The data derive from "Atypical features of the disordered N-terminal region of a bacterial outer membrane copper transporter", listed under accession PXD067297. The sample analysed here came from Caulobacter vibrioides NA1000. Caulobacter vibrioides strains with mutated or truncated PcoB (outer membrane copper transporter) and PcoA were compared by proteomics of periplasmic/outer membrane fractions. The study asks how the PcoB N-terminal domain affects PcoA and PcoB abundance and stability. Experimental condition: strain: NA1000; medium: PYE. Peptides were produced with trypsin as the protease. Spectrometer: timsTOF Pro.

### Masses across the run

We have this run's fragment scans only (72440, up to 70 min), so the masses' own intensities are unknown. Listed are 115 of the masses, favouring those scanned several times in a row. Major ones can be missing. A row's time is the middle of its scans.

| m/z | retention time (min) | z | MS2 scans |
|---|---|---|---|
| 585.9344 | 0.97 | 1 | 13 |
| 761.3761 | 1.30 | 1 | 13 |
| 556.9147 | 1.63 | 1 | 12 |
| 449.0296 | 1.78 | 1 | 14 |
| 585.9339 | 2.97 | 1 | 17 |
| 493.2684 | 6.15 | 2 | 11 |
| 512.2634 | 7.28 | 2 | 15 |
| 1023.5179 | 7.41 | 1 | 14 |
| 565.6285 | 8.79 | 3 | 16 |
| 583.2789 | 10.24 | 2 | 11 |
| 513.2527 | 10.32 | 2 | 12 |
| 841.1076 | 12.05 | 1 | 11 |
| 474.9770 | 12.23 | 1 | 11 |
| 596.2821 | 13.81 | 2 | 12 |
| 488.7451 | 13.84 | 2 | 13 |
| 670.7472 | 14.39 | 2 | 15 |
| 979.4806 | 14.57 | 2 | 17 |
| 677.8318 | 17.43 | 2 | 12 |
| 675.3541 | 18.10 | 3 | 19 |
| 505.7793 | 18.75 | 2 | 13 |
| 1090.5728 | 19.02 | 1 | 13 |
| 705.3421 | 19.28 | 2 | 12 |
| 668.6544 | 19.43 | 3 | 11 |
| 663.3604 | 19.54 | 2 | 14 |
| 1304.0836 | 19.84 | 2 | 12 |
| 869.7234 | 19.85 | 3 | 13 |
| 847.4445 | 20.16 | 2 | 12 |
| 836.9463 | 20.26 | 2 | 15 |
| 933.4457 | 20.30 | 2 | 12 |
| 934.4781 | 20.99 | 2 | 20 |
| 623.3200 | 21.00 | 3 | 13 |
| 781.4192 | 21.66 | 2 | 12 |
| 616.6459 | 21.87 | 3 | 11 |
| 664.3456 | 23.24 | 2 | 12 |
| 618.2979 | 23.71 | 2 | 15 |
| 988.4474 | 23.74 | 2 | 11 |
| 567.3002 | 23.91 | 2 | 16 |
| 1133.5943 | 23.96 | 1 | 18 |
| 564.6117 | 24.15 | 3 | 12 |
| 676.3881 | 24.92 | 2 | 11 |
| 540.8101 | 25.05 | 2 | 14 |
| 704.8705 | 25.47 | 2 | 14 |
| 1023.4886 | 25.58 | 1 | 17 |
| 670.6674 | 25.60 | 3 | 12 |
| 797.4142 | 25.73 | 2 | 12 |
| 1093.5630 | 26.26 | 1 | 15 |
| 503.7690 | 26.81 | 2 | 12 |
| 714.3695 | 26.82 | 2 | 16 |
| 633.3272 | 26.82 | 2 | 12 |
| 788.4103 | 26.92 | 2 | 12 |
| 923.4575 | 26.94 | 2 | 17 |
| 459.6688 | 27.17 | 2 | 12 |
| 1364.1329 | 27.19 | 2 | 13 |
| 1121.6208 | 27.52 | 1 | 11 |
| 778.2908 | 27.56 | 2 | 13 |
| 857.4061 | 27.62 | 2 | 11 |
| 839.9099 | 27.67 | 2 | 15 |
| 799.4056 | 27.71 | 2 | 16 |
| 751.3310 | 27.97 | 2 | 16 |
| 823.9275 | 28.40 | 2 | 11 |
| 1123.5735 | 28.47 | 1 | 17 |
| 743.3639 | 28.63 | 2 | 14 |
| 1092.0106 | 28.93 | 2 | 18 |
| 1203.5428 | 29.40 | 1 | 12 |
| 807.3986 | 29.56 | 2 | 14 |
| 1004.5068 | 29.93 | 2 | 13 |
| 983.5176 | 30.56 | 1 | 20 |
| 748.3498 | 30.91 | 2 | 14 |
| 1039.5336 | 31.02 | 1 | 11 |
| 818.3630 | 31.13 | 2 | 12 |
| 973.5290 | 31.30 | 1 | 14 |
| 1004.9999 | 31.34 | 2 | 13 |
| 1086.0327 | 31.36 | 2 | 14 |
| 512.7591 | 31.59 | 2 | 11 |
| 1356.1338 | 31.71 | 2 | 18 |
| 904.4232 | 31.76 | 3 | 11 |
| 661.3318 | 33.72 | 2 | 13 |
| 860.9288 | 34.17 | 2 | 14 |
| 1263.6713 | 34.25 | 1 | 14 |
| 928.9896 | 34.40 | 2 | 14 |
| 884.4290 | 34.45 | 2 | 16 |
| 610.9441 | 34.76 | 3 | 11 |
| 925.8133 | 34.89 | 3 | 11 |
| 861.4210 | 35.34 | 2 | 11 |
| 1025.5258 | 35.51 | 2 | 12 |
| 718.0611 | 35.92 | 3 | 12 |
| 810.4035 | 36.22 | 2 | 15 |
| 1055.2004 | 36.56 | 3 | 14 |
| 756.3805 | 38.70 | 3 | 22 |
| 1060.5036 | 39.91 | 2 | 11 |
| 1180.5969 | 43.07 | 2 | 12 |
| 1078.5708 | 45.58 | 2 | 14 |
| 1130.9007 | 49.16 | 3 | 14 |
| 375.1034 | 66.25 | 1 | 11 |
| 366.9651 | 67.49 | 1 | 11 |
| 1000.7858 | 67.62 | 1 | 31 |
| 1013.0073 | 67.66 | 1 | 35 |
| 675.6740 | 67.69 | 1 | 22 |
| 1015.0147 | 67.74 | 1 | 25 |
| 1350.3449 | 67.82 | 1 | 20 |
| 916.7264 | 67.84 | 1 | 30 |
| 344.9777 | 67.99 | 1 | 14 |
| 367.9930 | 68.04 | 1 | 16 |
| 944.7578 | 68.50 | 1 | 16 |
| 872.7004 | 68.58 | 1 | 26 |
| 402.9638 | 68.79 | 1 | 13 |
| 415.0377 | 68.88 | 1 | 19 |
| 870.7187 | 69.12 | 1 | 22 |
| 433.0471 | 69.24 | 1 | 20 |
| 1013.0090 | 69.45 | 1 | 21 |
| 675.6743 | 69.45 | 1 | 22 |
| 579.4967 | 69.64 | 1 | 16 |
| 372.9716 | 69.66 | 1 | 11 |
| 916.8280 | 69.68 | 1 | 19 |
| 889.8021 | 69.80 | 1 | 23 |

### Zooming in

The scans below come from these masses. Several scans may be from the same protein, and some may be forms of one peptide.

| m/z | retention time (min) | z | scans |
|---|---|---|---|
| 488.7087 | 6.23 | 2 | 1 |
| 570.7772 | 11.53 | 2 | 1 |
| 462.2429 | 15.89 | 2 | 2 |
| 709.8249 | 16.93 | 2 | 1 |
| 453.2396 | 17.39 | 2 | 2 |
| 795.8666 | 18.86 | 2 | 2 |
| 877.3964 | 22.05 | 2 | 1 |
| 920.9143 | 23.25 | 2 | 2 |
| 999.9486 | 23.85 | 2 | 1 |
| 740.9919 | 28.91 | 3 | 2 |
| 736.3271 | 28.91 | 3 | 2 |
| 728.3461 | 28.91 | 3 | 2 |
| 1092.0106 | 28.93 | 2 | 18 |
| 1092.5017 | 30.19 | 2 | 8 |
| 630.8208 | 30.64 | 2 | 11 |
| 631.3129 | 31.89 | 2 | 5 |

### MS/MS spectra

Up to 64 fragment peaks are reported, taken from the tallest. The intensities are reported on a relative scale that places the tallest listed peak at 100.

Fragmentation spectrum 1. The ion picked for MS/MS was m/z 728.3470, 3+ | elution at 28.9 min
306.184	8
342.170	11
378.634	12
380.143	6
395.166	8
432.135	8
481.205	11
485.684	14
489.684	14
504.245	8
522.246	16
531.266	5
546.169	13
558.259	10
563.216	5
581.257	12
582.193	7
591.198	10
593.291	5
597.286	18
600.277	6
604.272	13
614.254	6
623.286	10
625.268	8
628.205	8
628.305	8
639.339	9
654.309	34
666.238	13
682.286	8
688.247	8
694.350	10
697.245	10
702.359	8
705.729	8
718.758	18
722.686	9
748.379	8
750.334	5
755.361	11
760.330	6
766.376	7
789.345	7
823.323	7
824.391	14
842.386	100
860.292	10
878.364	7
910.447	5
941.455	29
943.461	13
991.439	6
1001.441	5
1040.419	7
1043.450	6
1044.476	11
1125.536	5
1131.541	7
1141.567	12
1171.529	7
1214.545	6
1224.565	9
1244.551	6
Interpreted peaks:
380.143	TYD internal
593.291	b6
597.286	y5
654.309	y6
755.361	y7
842.386	y8
941.455	y9
991.439	y19-NH3++
1224.565	b12-H2O
Best match: ALTGSYATYDAQVSTGYETGK 90%
Source protein: TonB-dependent receptor (CCNA_01859, A0A0H3C8C8)

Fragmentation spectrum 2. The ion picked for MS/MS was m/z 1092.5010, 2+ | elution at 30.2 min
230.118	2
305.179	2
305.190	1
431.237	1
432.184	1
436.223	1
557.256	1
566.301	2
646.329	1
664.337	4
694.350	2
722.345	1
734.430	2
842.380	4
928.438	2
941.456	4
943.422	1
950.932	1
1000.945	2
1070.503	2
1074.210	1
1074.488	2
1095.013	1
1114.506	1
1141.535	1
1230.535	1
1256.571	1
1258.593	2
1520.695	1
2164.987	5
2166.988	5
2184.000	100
Interpreted peaks:
305.179	y3
646.329	b7-H2O
664.337	b7
842.380	y8
928.438	b9
941.456	y9
1070.503	y10
1114.506	b11
1141.535	y11
1256.571	y12
1520.695	y14
2184.000	precursor
Best match: ALTGSYATYDAQ(+0.98)VSTGYETGK 90%
Source protein: TonB-dependent receptor (CCNA_01859, A0A0H3C8C8)

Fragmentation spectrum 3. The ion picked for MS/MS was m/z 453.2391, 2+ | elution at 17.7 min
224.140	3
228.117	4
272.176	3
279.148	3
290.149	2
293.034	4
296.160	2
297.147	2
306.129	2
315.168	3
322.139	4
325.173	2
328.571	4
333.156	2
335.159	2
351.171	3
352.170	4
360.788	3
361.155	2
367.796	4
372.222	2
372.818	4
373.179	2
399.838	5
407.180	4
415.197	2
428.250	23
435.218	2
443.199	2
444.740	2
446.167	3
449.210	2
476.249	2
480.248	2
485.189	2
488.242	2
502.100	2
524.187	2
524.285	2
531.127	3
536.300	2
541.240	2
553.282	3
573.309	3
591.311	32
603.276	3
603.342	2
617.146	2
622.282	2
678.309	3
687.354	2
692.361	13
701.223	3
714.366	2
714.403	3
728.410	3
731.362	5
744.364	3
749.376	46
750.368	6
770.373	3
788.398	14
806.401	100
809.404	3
Interpreted peaks:
296.160	y5++
315.168	b4
322.139	GTY internal
428.250	y4
573.309	b6-H2O
591.311	b6
692.361	y6
731.362	y7-H2O
749.376	y7
788.398	y8-H2O
806.401	y8
Best match: VGGTYLD(-18.01)AK 85%
Source protein: TonB-dependent receptor (CCNA_01859, A0A0H3C8C8)

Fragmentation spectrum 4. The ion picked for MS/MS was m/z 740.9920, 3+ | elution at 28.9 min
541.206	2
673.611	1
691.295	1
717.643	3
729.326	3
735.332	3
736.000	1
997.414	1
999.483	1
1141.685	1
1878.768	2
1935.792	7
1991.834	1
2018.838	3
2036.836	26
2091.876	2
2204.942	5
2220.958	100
Interpreted peaks:
735.332	precursor-NH3+++
1878.768	y17
1935.792	y18
2018.838	y19-H2O
2036.836	y19
2220.958	precursor
Best match: ALTGSYATYDAQVSTGYETGK, carrying a potassium ion in place of a proton (+37.956 Da) at an undetermined site 25%
Source protein: TonB-dependent receptor (CCNA_01859, A0A0H3C8C8), if the peptide is right

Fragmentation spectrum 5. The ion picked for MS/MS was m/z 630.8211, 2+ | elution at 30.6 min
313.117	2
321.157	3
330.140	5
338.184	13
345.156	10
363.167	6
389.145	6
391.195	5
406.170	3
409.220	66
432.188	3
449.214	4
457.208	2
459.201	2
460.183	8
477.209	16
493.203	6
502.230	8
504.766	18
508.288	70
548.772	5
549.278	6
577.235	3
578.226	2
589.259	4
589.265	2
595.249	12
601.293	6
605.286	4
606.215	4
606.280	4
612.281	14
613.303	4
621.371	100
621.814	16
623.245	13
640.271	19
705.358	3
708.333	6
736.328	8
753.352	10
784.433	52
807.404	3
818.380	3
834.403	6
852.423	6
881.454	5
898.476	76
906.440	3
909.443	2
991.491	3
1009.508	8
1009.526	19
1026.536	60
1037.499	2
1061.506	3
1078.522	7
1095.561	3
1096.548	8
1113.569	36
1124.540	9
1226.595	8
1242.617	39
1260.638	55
Interpreted peaks:
321.157	y2-NH3
330.140	SQN internal
338.184	y2
345.156	b3-H2O
363.167	b3
391.195	NYL internal
406.170	QNY internal
409.220	y3
449.214	a4
459.201	b4-H2O
460.183	b4-NH3
477.209	b4
493.203	SQNY internal
508.288	y4
548.772	y9-NH3++
549.278	y9-NH3++ isotope
612.281	a5
621.371	y5
621.814	precursor-H2O++
623.245	b5-NH3
640.271	b5
736.328	b6-NH3
753.352	b6
784.433	y6
852.423	b7
881.454	y7-NH3
898.476	y7
906.440	b8-NH3
1009.508	y8-NH3
1026.536	y8
1095.561	y9-H2O
1096.548	y9-NH3
1113.569	y9
1260.638	precursor
Best match: FSQNYLVAYR 99%
Source protein: TonB-dependent receptor (CCNA_01859, A0A0H3C8C8)

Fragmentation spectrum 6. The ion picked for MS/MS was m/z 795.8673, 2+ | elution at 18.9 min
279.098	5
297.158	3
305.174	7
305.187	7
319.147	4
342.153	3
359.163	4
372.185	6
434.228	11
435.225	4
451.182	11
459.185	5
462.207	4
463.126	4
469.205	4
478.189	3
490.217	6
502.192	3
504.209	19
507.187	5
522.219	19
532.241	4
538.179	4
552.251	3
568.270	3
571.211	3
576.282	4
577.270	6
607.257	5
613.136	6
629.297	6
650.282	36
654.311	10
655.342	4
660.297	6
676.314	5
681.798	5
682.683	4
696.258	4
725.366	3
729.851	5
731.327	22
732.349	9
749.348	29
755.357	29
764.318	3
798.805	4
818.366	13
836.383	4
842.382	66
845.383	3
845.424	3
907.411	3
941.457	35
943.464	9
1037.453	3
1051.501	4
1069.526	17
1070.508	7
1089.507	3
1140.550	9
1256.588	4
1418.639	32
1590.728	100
Relative to scan 1, the neutral mass is about 592.30 Da lighter. Shared peaks include scan 1's y6, y7, y8 and y9.
Interpreted peaks:
279.098	YD internal
305.187	y3
434.228	y4
451.182	b4
504.209	b5-H2O
522.219	b5
650.282	b6
654.311	y6
731.327	b7-H2O
749.348	b7
755.357	y7
818.366	b8-H2O
836.383	b8
842.382	y8
941.457	y9
1051.501	y10-H2O
1069.526	y10
1140.550	y11
1418.639	y13
1590.728	precursor
Best match: ATYDAQVSTGYETGK 99%
Source protein: TonB-dependent receptor (CCNA_01859, A0A0H3C8C8)

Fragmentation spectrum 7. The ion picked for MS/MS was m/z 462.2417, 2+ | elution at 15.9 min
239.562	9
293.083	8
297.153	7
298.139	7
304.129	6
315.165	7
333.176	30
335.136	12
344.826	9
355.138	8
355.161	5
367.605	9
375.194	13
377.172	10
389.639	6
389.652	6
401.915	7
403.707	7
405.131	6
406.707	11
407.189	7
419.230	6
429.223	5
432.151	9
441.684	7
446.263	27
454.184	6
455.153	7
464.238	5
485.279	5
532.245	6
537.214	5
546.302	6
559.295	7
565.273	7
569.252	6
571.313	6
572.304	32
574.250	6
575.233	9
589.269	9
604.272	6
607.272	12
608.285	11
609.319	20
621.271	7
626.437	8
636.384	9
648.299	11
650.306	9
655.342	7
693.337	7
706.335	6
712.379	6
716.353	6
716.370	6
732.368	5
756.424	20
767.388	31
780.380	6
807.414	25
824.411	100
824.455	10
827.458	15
Compared with scan 3, this peptide measures about 18.01 Da heavier. The peaks in common include that scan's b4. Moved by the same mass: scan 3's y4 to 446.263, y7 to 767.388, y8 to 824.411.
Interpreted peaks:
297.153	b4-H2O
315.165	b4
333.176	y3
375.194	y7-H2O++
403.707	y8-H2O++
446.263	y4
609.319	y5
693.337	y6-NH3
706.335	b7
767.388	y7
824.411	y8
Best match: VGGTYLDAK 99%
Source protein: TonB-dependent receptor (CCNA_01859, A0A0H3C8C8)

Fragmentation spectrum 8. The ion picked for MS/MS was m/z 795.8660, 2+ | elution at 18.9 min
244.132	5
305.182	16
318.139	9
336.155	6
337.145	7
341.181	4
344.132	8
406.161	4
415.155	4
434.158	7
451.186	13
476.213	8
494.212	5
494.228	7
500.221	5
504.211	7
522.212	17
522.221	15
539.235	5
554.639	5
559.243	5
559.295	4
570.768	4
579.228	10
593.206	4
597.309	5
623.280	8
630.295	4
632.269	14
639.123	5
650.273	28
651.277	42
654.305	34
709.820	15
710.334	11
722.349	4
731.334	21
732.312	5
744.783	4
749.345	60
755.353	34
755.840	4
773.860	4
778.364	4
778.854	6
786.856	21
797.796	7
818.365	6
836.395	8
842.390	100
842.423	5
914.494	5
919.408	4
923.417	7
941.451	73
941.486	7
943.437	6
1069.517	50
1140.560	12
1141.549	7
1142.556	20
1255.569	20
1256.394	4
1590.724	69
The same precursor as scan 6 and at about the same time. The peaks in common include that scan's b8, y3, y6, y7, y8, y9, y10 and y11.
Interpreted peaks:
305.182	y3
318.139	b3-H2O
336.155	b3
451.186	b4
504.211	b5-H2O
522.221	b5
632.269	b6-H2O
650.273	b6
654.305	y6
709.820	y13++
731.334	b7-H2O
732.312	b7-NH3
749.345	b7
755.353	y7
786.856	precursor-H2O++
818.365	b8-H2O
836.395	b8
842.390	y8
919.408	b9-H2O
941.451	y9
1069.517	y10
1140.560	y11
1255.569	y12
1590.724	precursor
Best match: ATYDAQVSTGYETGK 99%
Source protein: TonB-dependent receptor (CCNA_01859, A0A0H3C8C8)

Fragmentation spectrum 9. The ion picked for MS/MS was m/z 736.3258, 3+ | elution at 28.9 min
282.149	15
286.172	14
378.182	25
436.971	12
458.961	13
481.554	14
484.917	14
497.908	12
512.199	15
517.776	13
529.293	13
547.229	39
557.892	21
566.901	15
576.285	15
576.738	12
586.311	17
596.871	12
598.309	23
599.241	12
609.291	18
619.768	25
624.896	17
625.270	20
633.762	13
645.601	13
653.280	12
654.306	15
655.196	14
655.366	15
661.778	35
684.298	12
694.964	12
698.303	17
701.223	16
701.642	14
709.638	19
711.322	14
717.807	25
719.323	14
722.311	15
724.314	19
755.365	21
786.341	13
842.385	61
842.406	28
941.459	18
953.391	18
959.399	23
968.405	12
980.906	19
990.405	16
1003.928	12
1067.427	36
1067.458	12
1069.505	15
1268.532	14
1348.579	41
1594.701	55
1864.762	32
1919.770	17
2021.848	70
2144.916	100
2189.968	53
Interpreted peaks:
286.172	b3
378.182	y7++
654.306	y6
755.365	y7
842.385	y8
941.459	y9
1067.427	b10
1069.505	y10
1348.579	b13-NH3
1864.762	y17
Best match: ALTGSYATYDAQVSTGYETGK with an aluminium ion in place of three protons (+23.958 Da); the site is not settled 40%
Source protein: TonB-dependent receptor (CCNA_01859, A0A0H3C8C8), if the peptide is right

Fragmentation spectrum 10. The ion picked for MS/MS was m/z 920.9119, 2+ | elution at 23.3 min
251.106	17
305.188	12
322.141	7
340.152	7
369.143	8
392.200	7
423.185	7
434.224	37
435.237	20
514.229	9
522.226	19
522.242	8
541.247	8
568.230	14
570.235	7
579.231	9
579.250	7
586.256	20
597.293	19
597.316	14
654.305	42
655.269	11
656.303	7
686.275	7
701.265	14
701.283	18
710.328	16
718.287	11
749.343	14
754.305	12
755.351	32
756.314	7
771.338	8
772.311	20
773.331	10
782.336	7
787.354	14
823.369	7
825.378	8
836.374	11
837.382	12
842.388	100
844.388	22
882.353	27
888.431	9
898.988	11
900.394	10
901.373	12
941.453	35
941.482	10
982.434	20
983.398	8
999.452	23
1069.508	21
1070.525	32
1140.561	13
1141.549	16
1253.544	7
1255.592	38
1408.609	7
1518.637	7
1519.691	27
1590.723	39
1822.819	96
Compared with scan 6, the neutral mass is about 250.09 Da heavier. Recurring here: that scan's y3, y4, y6, y7, y8, y9, y10 and y11. Shifted by that mass: that scan's b4 to 701.283 (b6 here), b5 to 772.311 (b7 here), b7 to 999.452 (b9 here).
Interpreted peaks:
251.106	b2
305.188	y3
322.141	b3
423.185	b4
434.224	y4
568.230	b5-H2O
586.256	b5
597.293	y5
654.305	y6
701.283	b6
754.305	b7-H2O
755.351	y7
772.311	b7
787.354	y15-NH3++
825.378	y8-NH3
842.388	y8
882.353	b8-H2O
941.453	y9
982.434	b9-NH3
999.452	b9
1069.508	y10
1140.561	y11
1255.592	y12
1518.637	b14-H2O
1519.691	y14
1590.723	y15
Best match: SYATYDAQVSTGYETGK 99%
Source protein: TonB-dependent receptor (CCNA_01859, A0A0H3C8C8)

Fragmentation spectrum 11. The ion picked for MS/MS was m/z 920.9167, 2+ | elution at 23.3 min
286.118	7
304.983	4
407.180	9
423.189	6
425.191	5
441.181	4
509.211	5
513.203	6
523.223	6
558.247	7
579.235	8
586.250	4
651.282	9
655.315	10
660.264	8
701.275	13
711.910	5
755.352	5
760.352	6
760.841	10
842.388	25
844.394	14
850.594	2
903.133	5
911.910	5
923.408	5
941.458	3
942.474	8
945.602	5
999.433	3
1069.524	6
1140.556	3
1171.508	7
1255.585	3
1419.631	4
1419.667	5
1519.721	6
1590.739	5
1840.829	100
The same precursor as scan 10 and at about the same time. Shared peaks include that scan's y7, y8, y9, y10, y11, y12, y14 and y15.
Interpreted peaks:
423.189	b4
586.250	b5
701.275	b6
755.352	y7
760.352	y14++
842.388	y8
911.910	precursor-H2O++
941.458	y9
999.433	b9
1069.524	y10
1140.556	y11
1255.585	y12
1519.721	y14
1590.739	y15
1840.829	precursor
Best match: SYATYDAQVSTGYETGK 99%
Source protein: TonB-dependent receptor (CCNA_01859, A0A0H3C8C8)

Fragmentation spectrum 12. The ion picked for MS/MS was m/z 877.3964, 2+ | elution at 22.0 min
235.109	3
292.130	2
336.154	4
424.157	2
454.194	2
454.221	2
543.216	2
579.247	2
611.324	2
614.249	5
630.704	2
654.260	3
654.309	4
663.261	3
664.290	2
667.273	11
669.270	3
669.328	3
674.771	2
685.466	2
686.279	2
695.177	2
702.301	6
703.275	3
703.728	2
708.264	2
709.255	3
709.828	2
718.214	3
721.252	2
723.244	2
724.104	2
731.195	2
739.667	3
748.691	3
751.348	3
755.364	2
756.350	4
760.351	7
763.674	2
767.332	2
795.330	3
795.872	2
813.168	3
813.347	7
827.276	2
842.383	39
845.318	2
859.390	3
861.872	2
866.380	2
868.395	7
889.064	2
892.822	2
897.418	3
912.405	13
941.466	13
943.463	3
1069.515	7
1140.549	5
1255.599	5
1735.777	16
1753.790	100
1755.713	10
Compared with scan 10, the neutral mass is about 87.03 Da lighter. Recurring here: that scan's y6, y7, y8, y9, y10, y11 and y12. Shifted by that mass: scan 10's b3 to 235.109 (b2 here), b4 to 336.154 (b3 here), b6 to 614.249 (b5 here), b9 to 912.405 (b8 here).
Interpreted peaks:
235.109	b2
336.154	b3
614.249	b5
654.309	y6
667.273	b6-H2O
709.828	y13++
751.348	y14-H2O++
755.364	y7
760.351	y14++
795.330	b7-H2O
795.872	y15++
813.347	b7
842.383	y8
868.395	precursor-H2O++
912.405	b8
941.466	y9
1069.515	y10
1140.549	y11
1255.599	y12
1753.790	precursor
Best match: YATYDAQVSTGYETGK 99%
Source protein: TonB-dependent receptor (CCNA_01859, A0A0H3C8C8)

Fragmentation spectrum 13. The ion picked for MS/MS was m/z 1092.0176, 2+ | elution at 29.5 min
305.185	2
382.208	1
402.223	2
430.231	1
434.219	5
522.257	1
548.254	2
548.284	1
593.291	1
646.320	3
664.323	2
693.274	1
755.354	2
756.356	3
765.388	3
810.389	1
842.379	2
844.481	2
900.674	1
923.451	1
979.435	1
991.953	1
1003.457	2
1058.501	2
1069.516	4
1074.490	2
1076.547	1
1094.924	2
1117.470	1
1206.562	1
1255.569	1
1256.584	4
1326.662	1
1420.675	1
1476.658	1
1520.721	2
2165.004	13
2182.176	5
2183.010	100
Same neutral mass as scan 1, at another charge. Shared peaks include scan 1's b6, y7 and y8.
Interpreted peaks:
305.185	y3
430.231	b5
434.219	y4
593.291	b6
646.320	b7-H2O
664.323	b7
755.354	y7
765.388	b8
842.379	y8
923.451	y9-H2O
1069.516	y10
1255.569	y12
2183.010	precursor
Best match: ALTGSYATYDAQVSTGYETGK 90%
Source protein: TonB-dependent receptor (CCNA_01859, A0A0H3C8C8)

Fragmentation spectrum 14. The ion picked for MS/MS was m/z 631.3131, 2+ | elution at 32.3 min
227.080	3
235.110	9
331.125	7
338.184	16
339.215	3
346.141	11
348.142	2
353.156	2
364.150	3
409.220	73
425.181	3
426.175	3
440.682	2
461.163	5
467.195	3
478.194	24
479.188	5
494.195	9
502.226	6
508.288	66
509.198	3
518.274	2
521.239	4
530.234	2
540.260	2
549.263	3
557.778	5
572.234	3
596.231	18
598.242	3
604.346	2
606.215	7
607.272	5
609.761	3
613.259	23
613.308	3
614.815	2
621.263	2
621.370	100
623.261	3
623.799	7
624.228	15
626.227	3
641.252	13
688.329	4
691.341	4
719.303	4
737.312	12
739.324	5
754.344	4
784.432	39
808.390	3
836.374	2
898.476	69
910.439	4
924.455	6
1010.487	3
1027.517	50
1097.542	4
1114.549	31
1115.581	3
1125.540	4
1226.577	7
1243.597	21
Compared with scan 5, this peptide measures about 0.98 Da heavier. The peaks in common include scan 5's y2, y3, y4, y5, y6 and y7. Shifted by that mass: scan 5's b3 to 364.150, b4 to 478.194, b5 to 641.252, b6 to 754.344, y8 to 1027.517.
Interpreted peaks:
235.110	b2
331.125	SQ(+0.98)N internal
338.184	y2
346.141	b3-H2O
364.150	b3
409.220	y3
461.163	b4-NH3
478.194	b4
508.288	y4
549.263	y9-NH3++
557.778	y9++
604.346	y5-NH3
613.259	a5
621.370	y5
624.228	b5-NH3
641.252	b5
737.312	b6-NH3
754.344	b6
784.432	y6
836.374	b7-NH3
898.476	y7
924.455	b8
1010.487	y8-NH3
1027.517	y8
1097.542	y9-NH3
1114.549	y9
Best match: FSQ(+0.98)NYLVAYR 99%
Source protein: TonB-dependent receptor (CCNA_01859, A0A0H3C8C8)

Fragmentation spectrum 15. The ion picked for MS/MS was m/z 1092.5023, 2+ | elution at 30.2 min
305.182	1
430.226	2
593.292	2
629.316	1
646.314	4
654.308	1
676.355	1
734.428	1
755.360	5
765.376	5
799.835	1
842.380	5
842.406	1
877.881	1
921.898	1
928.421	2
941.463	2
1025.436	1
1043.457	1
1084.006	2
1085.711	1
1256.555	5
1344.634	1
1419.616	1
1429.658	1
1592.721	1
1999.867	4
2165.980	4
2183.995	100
Same precursor as scan 2 and at about the same time. Recurring here: that scan's y3, y8, y9 and y12.
Interpreted peaks:
305.182	y3
430.226	b5
593.292	b6
646.314	b7-H2O
654.308	y6
755.360	y7
765.376	b8
842.380	y8
877.881	y16++
941.463	y9
1043.457	b10
1084.006	precursor-NH3++
1256.555	y12
1419.616	y13
1429.658	b14
1999.867	y19
2183.995	precursor
Best match: ALTGSYATYDAQ(+0.98)VSTGYETGK 95%
Source protein: TonB-dependent receptor (CCNA_01859, A0A0H3C8C8)

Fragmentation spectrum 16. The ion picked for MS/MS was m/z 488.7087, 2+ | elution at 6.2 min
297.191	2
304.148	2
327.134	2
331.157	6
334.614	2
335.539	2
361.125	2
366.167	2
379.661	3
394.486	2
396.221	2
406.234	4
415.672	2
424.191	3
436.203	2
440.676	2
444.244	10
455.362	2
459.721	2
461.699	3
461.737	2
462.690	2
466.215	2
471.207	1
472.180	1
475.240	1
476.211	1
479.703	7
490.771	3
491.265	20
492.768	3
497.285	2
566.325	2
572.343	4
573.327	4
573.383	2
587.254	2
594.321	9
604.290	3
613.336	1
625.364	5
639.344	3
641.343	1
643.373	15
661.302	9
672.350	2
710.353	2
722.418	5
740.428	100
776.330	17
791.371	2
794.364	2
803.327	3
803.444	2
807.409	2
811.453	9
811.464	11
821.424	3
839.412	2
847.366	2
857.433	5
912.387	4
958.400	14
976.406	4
Interpreted peaks:
331.157	y5++
379.661	y6-H2O++
415.672	y7-NH3++
424.191	y7++
479.703	precursor-H2O++
587.254	y4-NH3
604.290	y4
661.302	y5
776.330	y6
803.327	b7-H2O
847.366	y7
976.406	precursor
Best match: EADGYREH 95%
Source protein: TonB-dependent receptor (CCNA_01859, A0A0H3C8C8)

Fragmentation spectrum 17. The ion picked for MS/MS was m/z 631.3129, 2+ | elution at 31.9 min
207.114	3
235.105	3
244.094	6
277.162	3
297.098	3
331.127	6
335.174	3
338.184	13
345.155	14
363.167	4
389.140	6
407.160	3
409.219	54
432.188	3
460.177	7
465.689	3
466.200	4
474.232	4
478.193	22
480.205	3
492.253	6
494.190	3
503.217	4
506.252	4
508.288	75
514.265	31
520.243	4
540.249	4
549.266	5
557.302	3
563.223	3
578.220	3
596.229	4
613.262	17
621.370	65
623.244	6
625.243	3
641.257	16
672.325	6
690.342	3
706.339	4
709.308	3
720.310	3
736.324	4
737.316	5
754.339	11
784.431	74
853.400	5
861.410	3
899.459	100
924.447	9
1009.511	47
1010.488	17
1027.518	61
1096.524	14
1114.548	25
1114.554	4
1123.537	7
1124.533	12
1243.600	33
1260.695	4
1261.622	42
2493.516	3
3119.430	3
The same precursor as scan 14 and at about the same time. A modification may sit on another residue here, which would move the fragments between the two sites. Recurring here: that scan's b8, y2, y3, y4, y5, y6, y8 and y9.
Interpreted peaks:
207.114	a2
235.105	b2
244.094	QN(+0.98) internal
331.127	SQN(+0.98) internal
335.174	a3
338.184	y2
345.155	b3-H2O
363.167	b3
409.219	y3
460.177	b4-H2O
478.193	b4
494.190	SQN(+0.98)Y internal
508.288	y4
514.265	y8++
520.243	QN(+0.98)YL internal
549.266	y9-NH3++
613.262	a5
621.370	y5
623.244	b5-H2O
641.257	b5
736.324	b6-H2O
737.316	b6-NH3
754.339	b6
784.431	y6
853.400	b7
899.459	y7
924.447	b8
1010.488	y8-NH3
1027.518	y8
1114.554	y9
1261.622	precursor
Best match: FSQN(+0.98)YLVAYR 99%
Source protein: TonB-dependent receptor (CCNA_01859, A0A0H3C8C8)

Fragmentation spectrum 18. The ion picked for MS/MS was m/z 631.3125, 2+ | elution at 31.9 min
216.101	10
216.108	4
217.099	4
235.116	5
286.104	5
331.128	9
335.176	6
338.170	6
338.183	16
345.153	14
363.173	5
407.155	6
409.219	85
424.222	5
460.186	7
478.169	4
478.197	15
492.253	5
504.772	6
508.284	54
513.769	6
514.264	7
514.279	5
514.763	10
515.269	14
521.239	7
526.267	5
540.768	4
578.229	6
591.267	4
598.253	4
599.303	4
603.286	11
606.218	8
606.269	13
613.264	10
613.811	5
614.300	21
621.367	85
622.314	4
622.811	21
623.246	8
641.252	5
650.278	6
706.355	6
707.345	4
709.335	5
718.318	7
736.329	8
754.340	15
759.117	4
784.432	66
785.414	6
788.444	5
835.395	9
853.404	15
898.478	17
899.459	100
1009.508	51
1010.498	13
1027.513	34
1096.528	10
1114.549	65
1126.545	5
Same precursor as scan 17 and at about the same time. Recurring here: scan 17's y3, y4, y5, y6, y7, y8, y8++ and y9.
Interpreted peaks:
217.099	b2-H2O
335.176	a3
338.183	y2
345.153	b3-H2O
363.173	b3
407.155	QN(+0.98)Y internal
409.219	y3
460.186	b4-H2O
478.197	b4
508.284	y4
514.264	y8++
613.264	a5
621.367	y5
622.314	precursor-H2O++
622.811	precursor-NH3++
623.246	b5-H2O
641.252	b5
736.329	b6-H2O
754.340	b6
784.432	y6
835.395	b7-H2O
853.404	b7
899.459	y7
1010.498	y8-NH3
1027.513	y8
1096.528	y9-H2O
1114.549	y9
Best match: FSQN(+0.98)YLVAYR 98%
Source protein: TonB-dependent receptor (CCNA_01859, A0A0H3C8C8)

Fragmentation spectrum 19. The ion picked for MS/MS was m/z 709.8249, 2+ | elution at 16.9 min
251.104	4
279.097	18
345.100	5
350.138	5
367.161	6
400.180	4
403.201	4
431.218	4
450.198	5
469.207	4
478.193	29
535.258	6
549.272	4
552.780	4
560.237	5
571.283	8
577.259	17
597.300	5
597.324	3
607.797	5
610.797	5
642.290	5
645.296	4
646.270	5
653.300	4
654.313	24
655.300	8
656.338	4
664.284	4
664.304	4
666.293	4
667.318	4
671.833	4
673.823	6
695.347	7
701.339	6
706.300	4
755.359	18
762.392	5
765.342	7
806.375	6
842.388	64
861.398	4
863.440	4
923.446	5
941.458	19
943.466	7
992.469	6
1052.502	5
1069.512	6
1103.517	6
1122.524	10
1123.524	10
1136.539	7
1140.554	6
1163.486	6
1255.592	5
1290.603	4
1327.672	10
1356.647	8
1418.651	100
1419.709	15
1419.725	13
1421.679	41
Compared with scan 8, the neutral mass is about 172.08 Da lighter. Recurring here: scan 8's y6, y7, y8, y9, y10, y11 and y12. Shifted by that mass: scan 8's b4 to 279.097 (b2 here), b5 to 350.138 (b3 here), b6 to 478.193 (b4 here), b7 to 577.259 (b5 here).
Interpreted peaks:
251.104	a2
279.097	b2
350.138	b3
450.198	a4
478.193	b4
535.258	y10++
560.237	b5-NH3
577.259	b5
646.270	b6-H2O
654.313	y6
664.284	b6
755.359	y7
765.342	b7
842.388	y8
923.446	y9-H2O
941.458	y9
1052.502	y10-NH3
1069.512	y10
1122.524	y11-H2O
1123.524	y11-NH3
1140.554	y11
1255.592	y12
1418.651	precursor
Best match: YDAQVSTGYETGK 99%
Source protein: TonB-dependent receptor (CCNA_01859, A0A0H3C8C8)

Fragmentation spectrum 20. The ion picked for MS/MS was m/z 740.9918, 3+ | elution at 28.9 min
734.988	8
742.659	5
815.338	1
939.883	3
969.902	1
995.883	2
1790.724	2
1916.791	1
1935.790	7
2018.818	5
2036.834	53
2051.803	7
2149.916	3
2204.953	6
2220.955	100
Interpreted peaks:
734.988	precursor-H2O+++
939.883	y17++
1916.791	b18
1935.790	y18
2018.818	y19-H2O
2036.834	y19
2149.916	y20
2220.955	precursor
Best match: ALTGSYATYDAQVSTGYETGK and a calcium ion in place of two protons (+37.947 Da), position not fixed by the fragments 35%
Source protein: TonB-dependent receptor (CCNA_01859, A0A0H3C8C8), if the peptide is right

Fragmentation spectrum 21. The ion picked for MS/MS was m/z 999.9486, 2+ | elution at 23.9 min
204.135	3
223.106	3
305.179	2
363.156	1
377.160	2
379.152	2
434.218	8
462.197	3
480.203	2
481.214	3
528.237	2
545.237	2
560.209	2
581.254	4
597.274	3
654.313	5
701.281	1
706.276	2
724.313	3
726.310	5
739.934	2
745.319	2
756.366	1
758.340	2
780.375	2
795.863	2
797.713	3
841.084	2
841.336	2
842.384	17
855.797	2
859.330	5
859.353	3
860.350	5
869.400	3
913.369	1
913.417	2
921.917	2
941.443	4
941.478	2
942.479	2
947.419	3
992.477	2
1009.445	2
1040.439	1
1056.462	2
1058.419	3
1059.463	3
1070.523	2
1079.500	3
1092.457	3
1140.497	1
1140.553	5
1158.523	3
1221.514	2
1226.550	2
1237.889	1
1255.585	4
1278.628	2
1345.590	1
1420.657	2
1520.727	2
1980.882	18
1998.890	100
Compared with scan 11, this peptide measures about 158.06 Da heavier. Shared peaks include that scan's y8, y9, y11 and y12. Shifted by that mass: that scan's b4 to 581.254 (b6 here), b6 to 859.353 (b8 here).
Interpreted peaks:
204.135	y2
305.179	y3
434.218	y4
462.197	b5-H2O
480.203	b5
581.254	b6
654.313	y6
726.310	b7-H2O
795.863	y15++
841.336	b8-H2O
842.384	y8
859.353	b8
941.443	y9
1040.439	b10-H2O
1140.497	b11-NH3
1140.553	y11
1226.550	b12-H2O
1255.585	y12
1345.590	b13
1998.890	precursor
Best match: TGSYATYDAQVSTGYETGK 99%
Source protein: TonB-dependent receptor (CCNA_01859, A0A0H3C8C8)

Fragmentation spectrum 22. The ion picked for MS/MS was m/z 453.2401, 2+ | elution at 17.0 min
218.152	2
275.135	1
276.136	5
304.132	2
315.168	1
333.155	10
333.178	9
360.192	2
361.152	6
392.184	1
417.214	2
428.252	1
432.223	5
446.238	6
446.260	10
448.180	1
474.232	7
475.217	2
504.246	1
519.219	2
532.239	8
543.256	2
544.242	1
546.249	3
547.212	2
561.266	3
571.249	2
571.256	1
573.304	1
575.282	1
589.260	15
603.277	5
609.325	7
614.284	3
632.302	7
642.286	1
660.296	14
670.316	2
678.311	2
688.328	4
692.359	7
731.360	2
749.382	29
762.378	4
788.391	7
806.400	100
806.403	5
The same precursor as scan 3. A modification may sit on another residue here, which would move the fragments between the two sites. Shared peaks include scan 3's y6, y7 and y8.
Interpreted peaks:
218.152	y2
315.168	y3-H2O
333.178	y3
360.192	T(-18.01)YL internal
361.152	GGT(-18.01)Y internal
392.184	YLD internal
417.214	GT(-18.01)YL internal
428.252	y4-H2O
446.260	y4
475.217	T(-18.01)YLD internal
573.304	b6
609.325	y5
670.316	b7-H2O
688.328	b7
692.359	y6
731.360	y7-H2O
749.382	y7
788.391	y8-H2O
806.403	y8
Best match: VGGT(-18.01)YLDAK 90%
Source protein: TonB-dependent receptor (CCNA_01859, A0A0H3C8C8)

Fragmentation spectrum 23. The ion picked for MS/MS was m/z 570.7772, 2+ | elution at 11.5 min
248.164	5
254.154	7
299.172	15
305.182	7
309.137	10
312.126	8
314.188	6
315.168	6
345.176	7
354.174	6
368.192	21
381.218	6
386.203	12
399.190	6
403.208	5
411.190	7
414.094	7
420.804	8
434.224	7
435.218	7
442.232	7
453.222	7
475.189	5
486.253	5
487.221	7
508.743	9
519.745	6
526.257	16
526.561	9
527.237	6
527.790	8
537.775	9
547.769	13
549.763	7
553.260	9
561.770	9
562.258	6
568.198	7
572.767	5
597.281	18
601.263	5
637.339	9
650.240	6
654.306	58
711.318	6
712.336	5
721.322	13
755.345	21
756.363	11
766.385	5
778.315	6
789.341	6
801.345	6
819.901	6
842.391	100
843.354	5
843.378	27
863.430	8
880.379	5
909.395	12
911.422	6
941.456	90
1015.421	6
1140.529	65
Relative to scan 19, the neutral mass is about 278.10 Da lighter. Recurring here: that scan's y6, y7, y8 and y9. Moved by the same mass: scan 19's b5 to 299.172 (b3 here).
Interpreted peaks:
299.172	b3
305.182	y3
315.168	QVS internal
345.176	VSTG internal
368.192	b4-H2O
386.203	b4
434.224	y4
526.257	b6-H2O
527.237	b6-NH3
561.770	precursor-H2O++
562.258	precursor-NH3++
597.281	y5
654.306	y6
755.345	y7
842.391	y8
941.456	y9
Best match: AQVSTGYETGK 99%
Source protein: TonB-dependent receptor (CCNA_01859, A0A0H3C8C8)

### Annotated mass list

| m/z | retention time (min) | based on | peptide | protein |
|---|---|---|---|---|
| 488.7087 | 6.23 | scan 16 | EADGYREH | TonB-dependent receptor (A0A0H3C8C8) |
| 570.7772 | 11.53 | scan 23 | AQVSTGYETGK | TonB-dependent receptor (A0A0H3C8C8) |
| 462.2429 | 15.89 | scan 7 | VGGTYLDAK | TonB-dependent receptor (A0A0H3C8C8) |
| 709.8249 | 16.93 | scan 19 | YDAQVSTGYETGK | TonB-dependent receptor (A0A0H3C8C8) |
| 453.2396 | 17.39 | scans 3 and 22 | VGGT(-18.01)YLDAK | TonB-dependent receptor (A0A0H3C8C8) |
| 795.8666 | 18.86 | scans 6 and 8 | ATYDAQVSTGYETGK | TonB-dependent receptor (A0A0H3C8C8) |
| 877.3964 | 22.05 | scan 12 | YATYDAQVSTGYETGK | TonB-dependent receptor (A0A0H3C8C8) |
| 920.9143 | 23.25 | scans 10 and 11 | SYATYDAQVSTGYETGK | TonB-dependent receptor (A0A0H3C8C8) |
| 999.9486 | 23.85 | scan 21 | TGSYATYDAQVSTGYETGK | TonB-dependent receptor (A0A0H3C8C8) |
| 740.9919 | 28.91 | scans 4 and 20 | ALTGSYATYDAQVSTGYETGK plus a calcium ion in place of two protons (+37.947 Da), site not determined (only a guess) | TonB-dependent receptor (A0A0H3C8C8), if the peptide is right |
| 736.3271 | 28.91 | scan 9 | ALTGSYATYDAQVSTGYETGK, carrying an aluminium ion in place of three protons (+23.958 Da) at an undetermined site (only a guess) | TonB-dependent receptor (A0A0H3C8C8), if the peptide is right |
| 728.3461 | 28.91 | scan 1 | ALTGSYATYDAQVSTGYETGK | TonB-dependent receptor (A0A0H3C8C8) |
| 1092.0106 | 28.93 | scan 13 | ALTGSYATYDAQVSTGYETGK | TonB-dependent receptor (A0A0H3C8C8) |
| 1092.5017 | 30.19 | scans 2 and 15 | ALTGSYATYDAQ(+0.98)VSTGYETGK | TonB-dependent receptor (A0A0H3C8C8) |
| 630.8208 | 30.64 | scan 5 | FSQNYLVAYR | TonB-dependent receptor (A0A0H3C8C8) |
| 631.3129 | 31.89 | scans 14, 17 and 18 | FSQN(+0.98)YLVAYR | TonB-dependent receptor (A0A0H3C8C8) |

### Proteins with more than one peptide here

- Scans 1, 2, 3, 5, 6, 7, 8, 10, 11, 12, 13, 14, 15, 16, 17, 18, 19, 21, 22 and 23: 10 peptides of TonB-dependent receptor (CCNA_01859, A0A0H3C8C8). These scans cover residues 170-217 of its 677 residues. Scans 4, 9 and 20 may belong here too.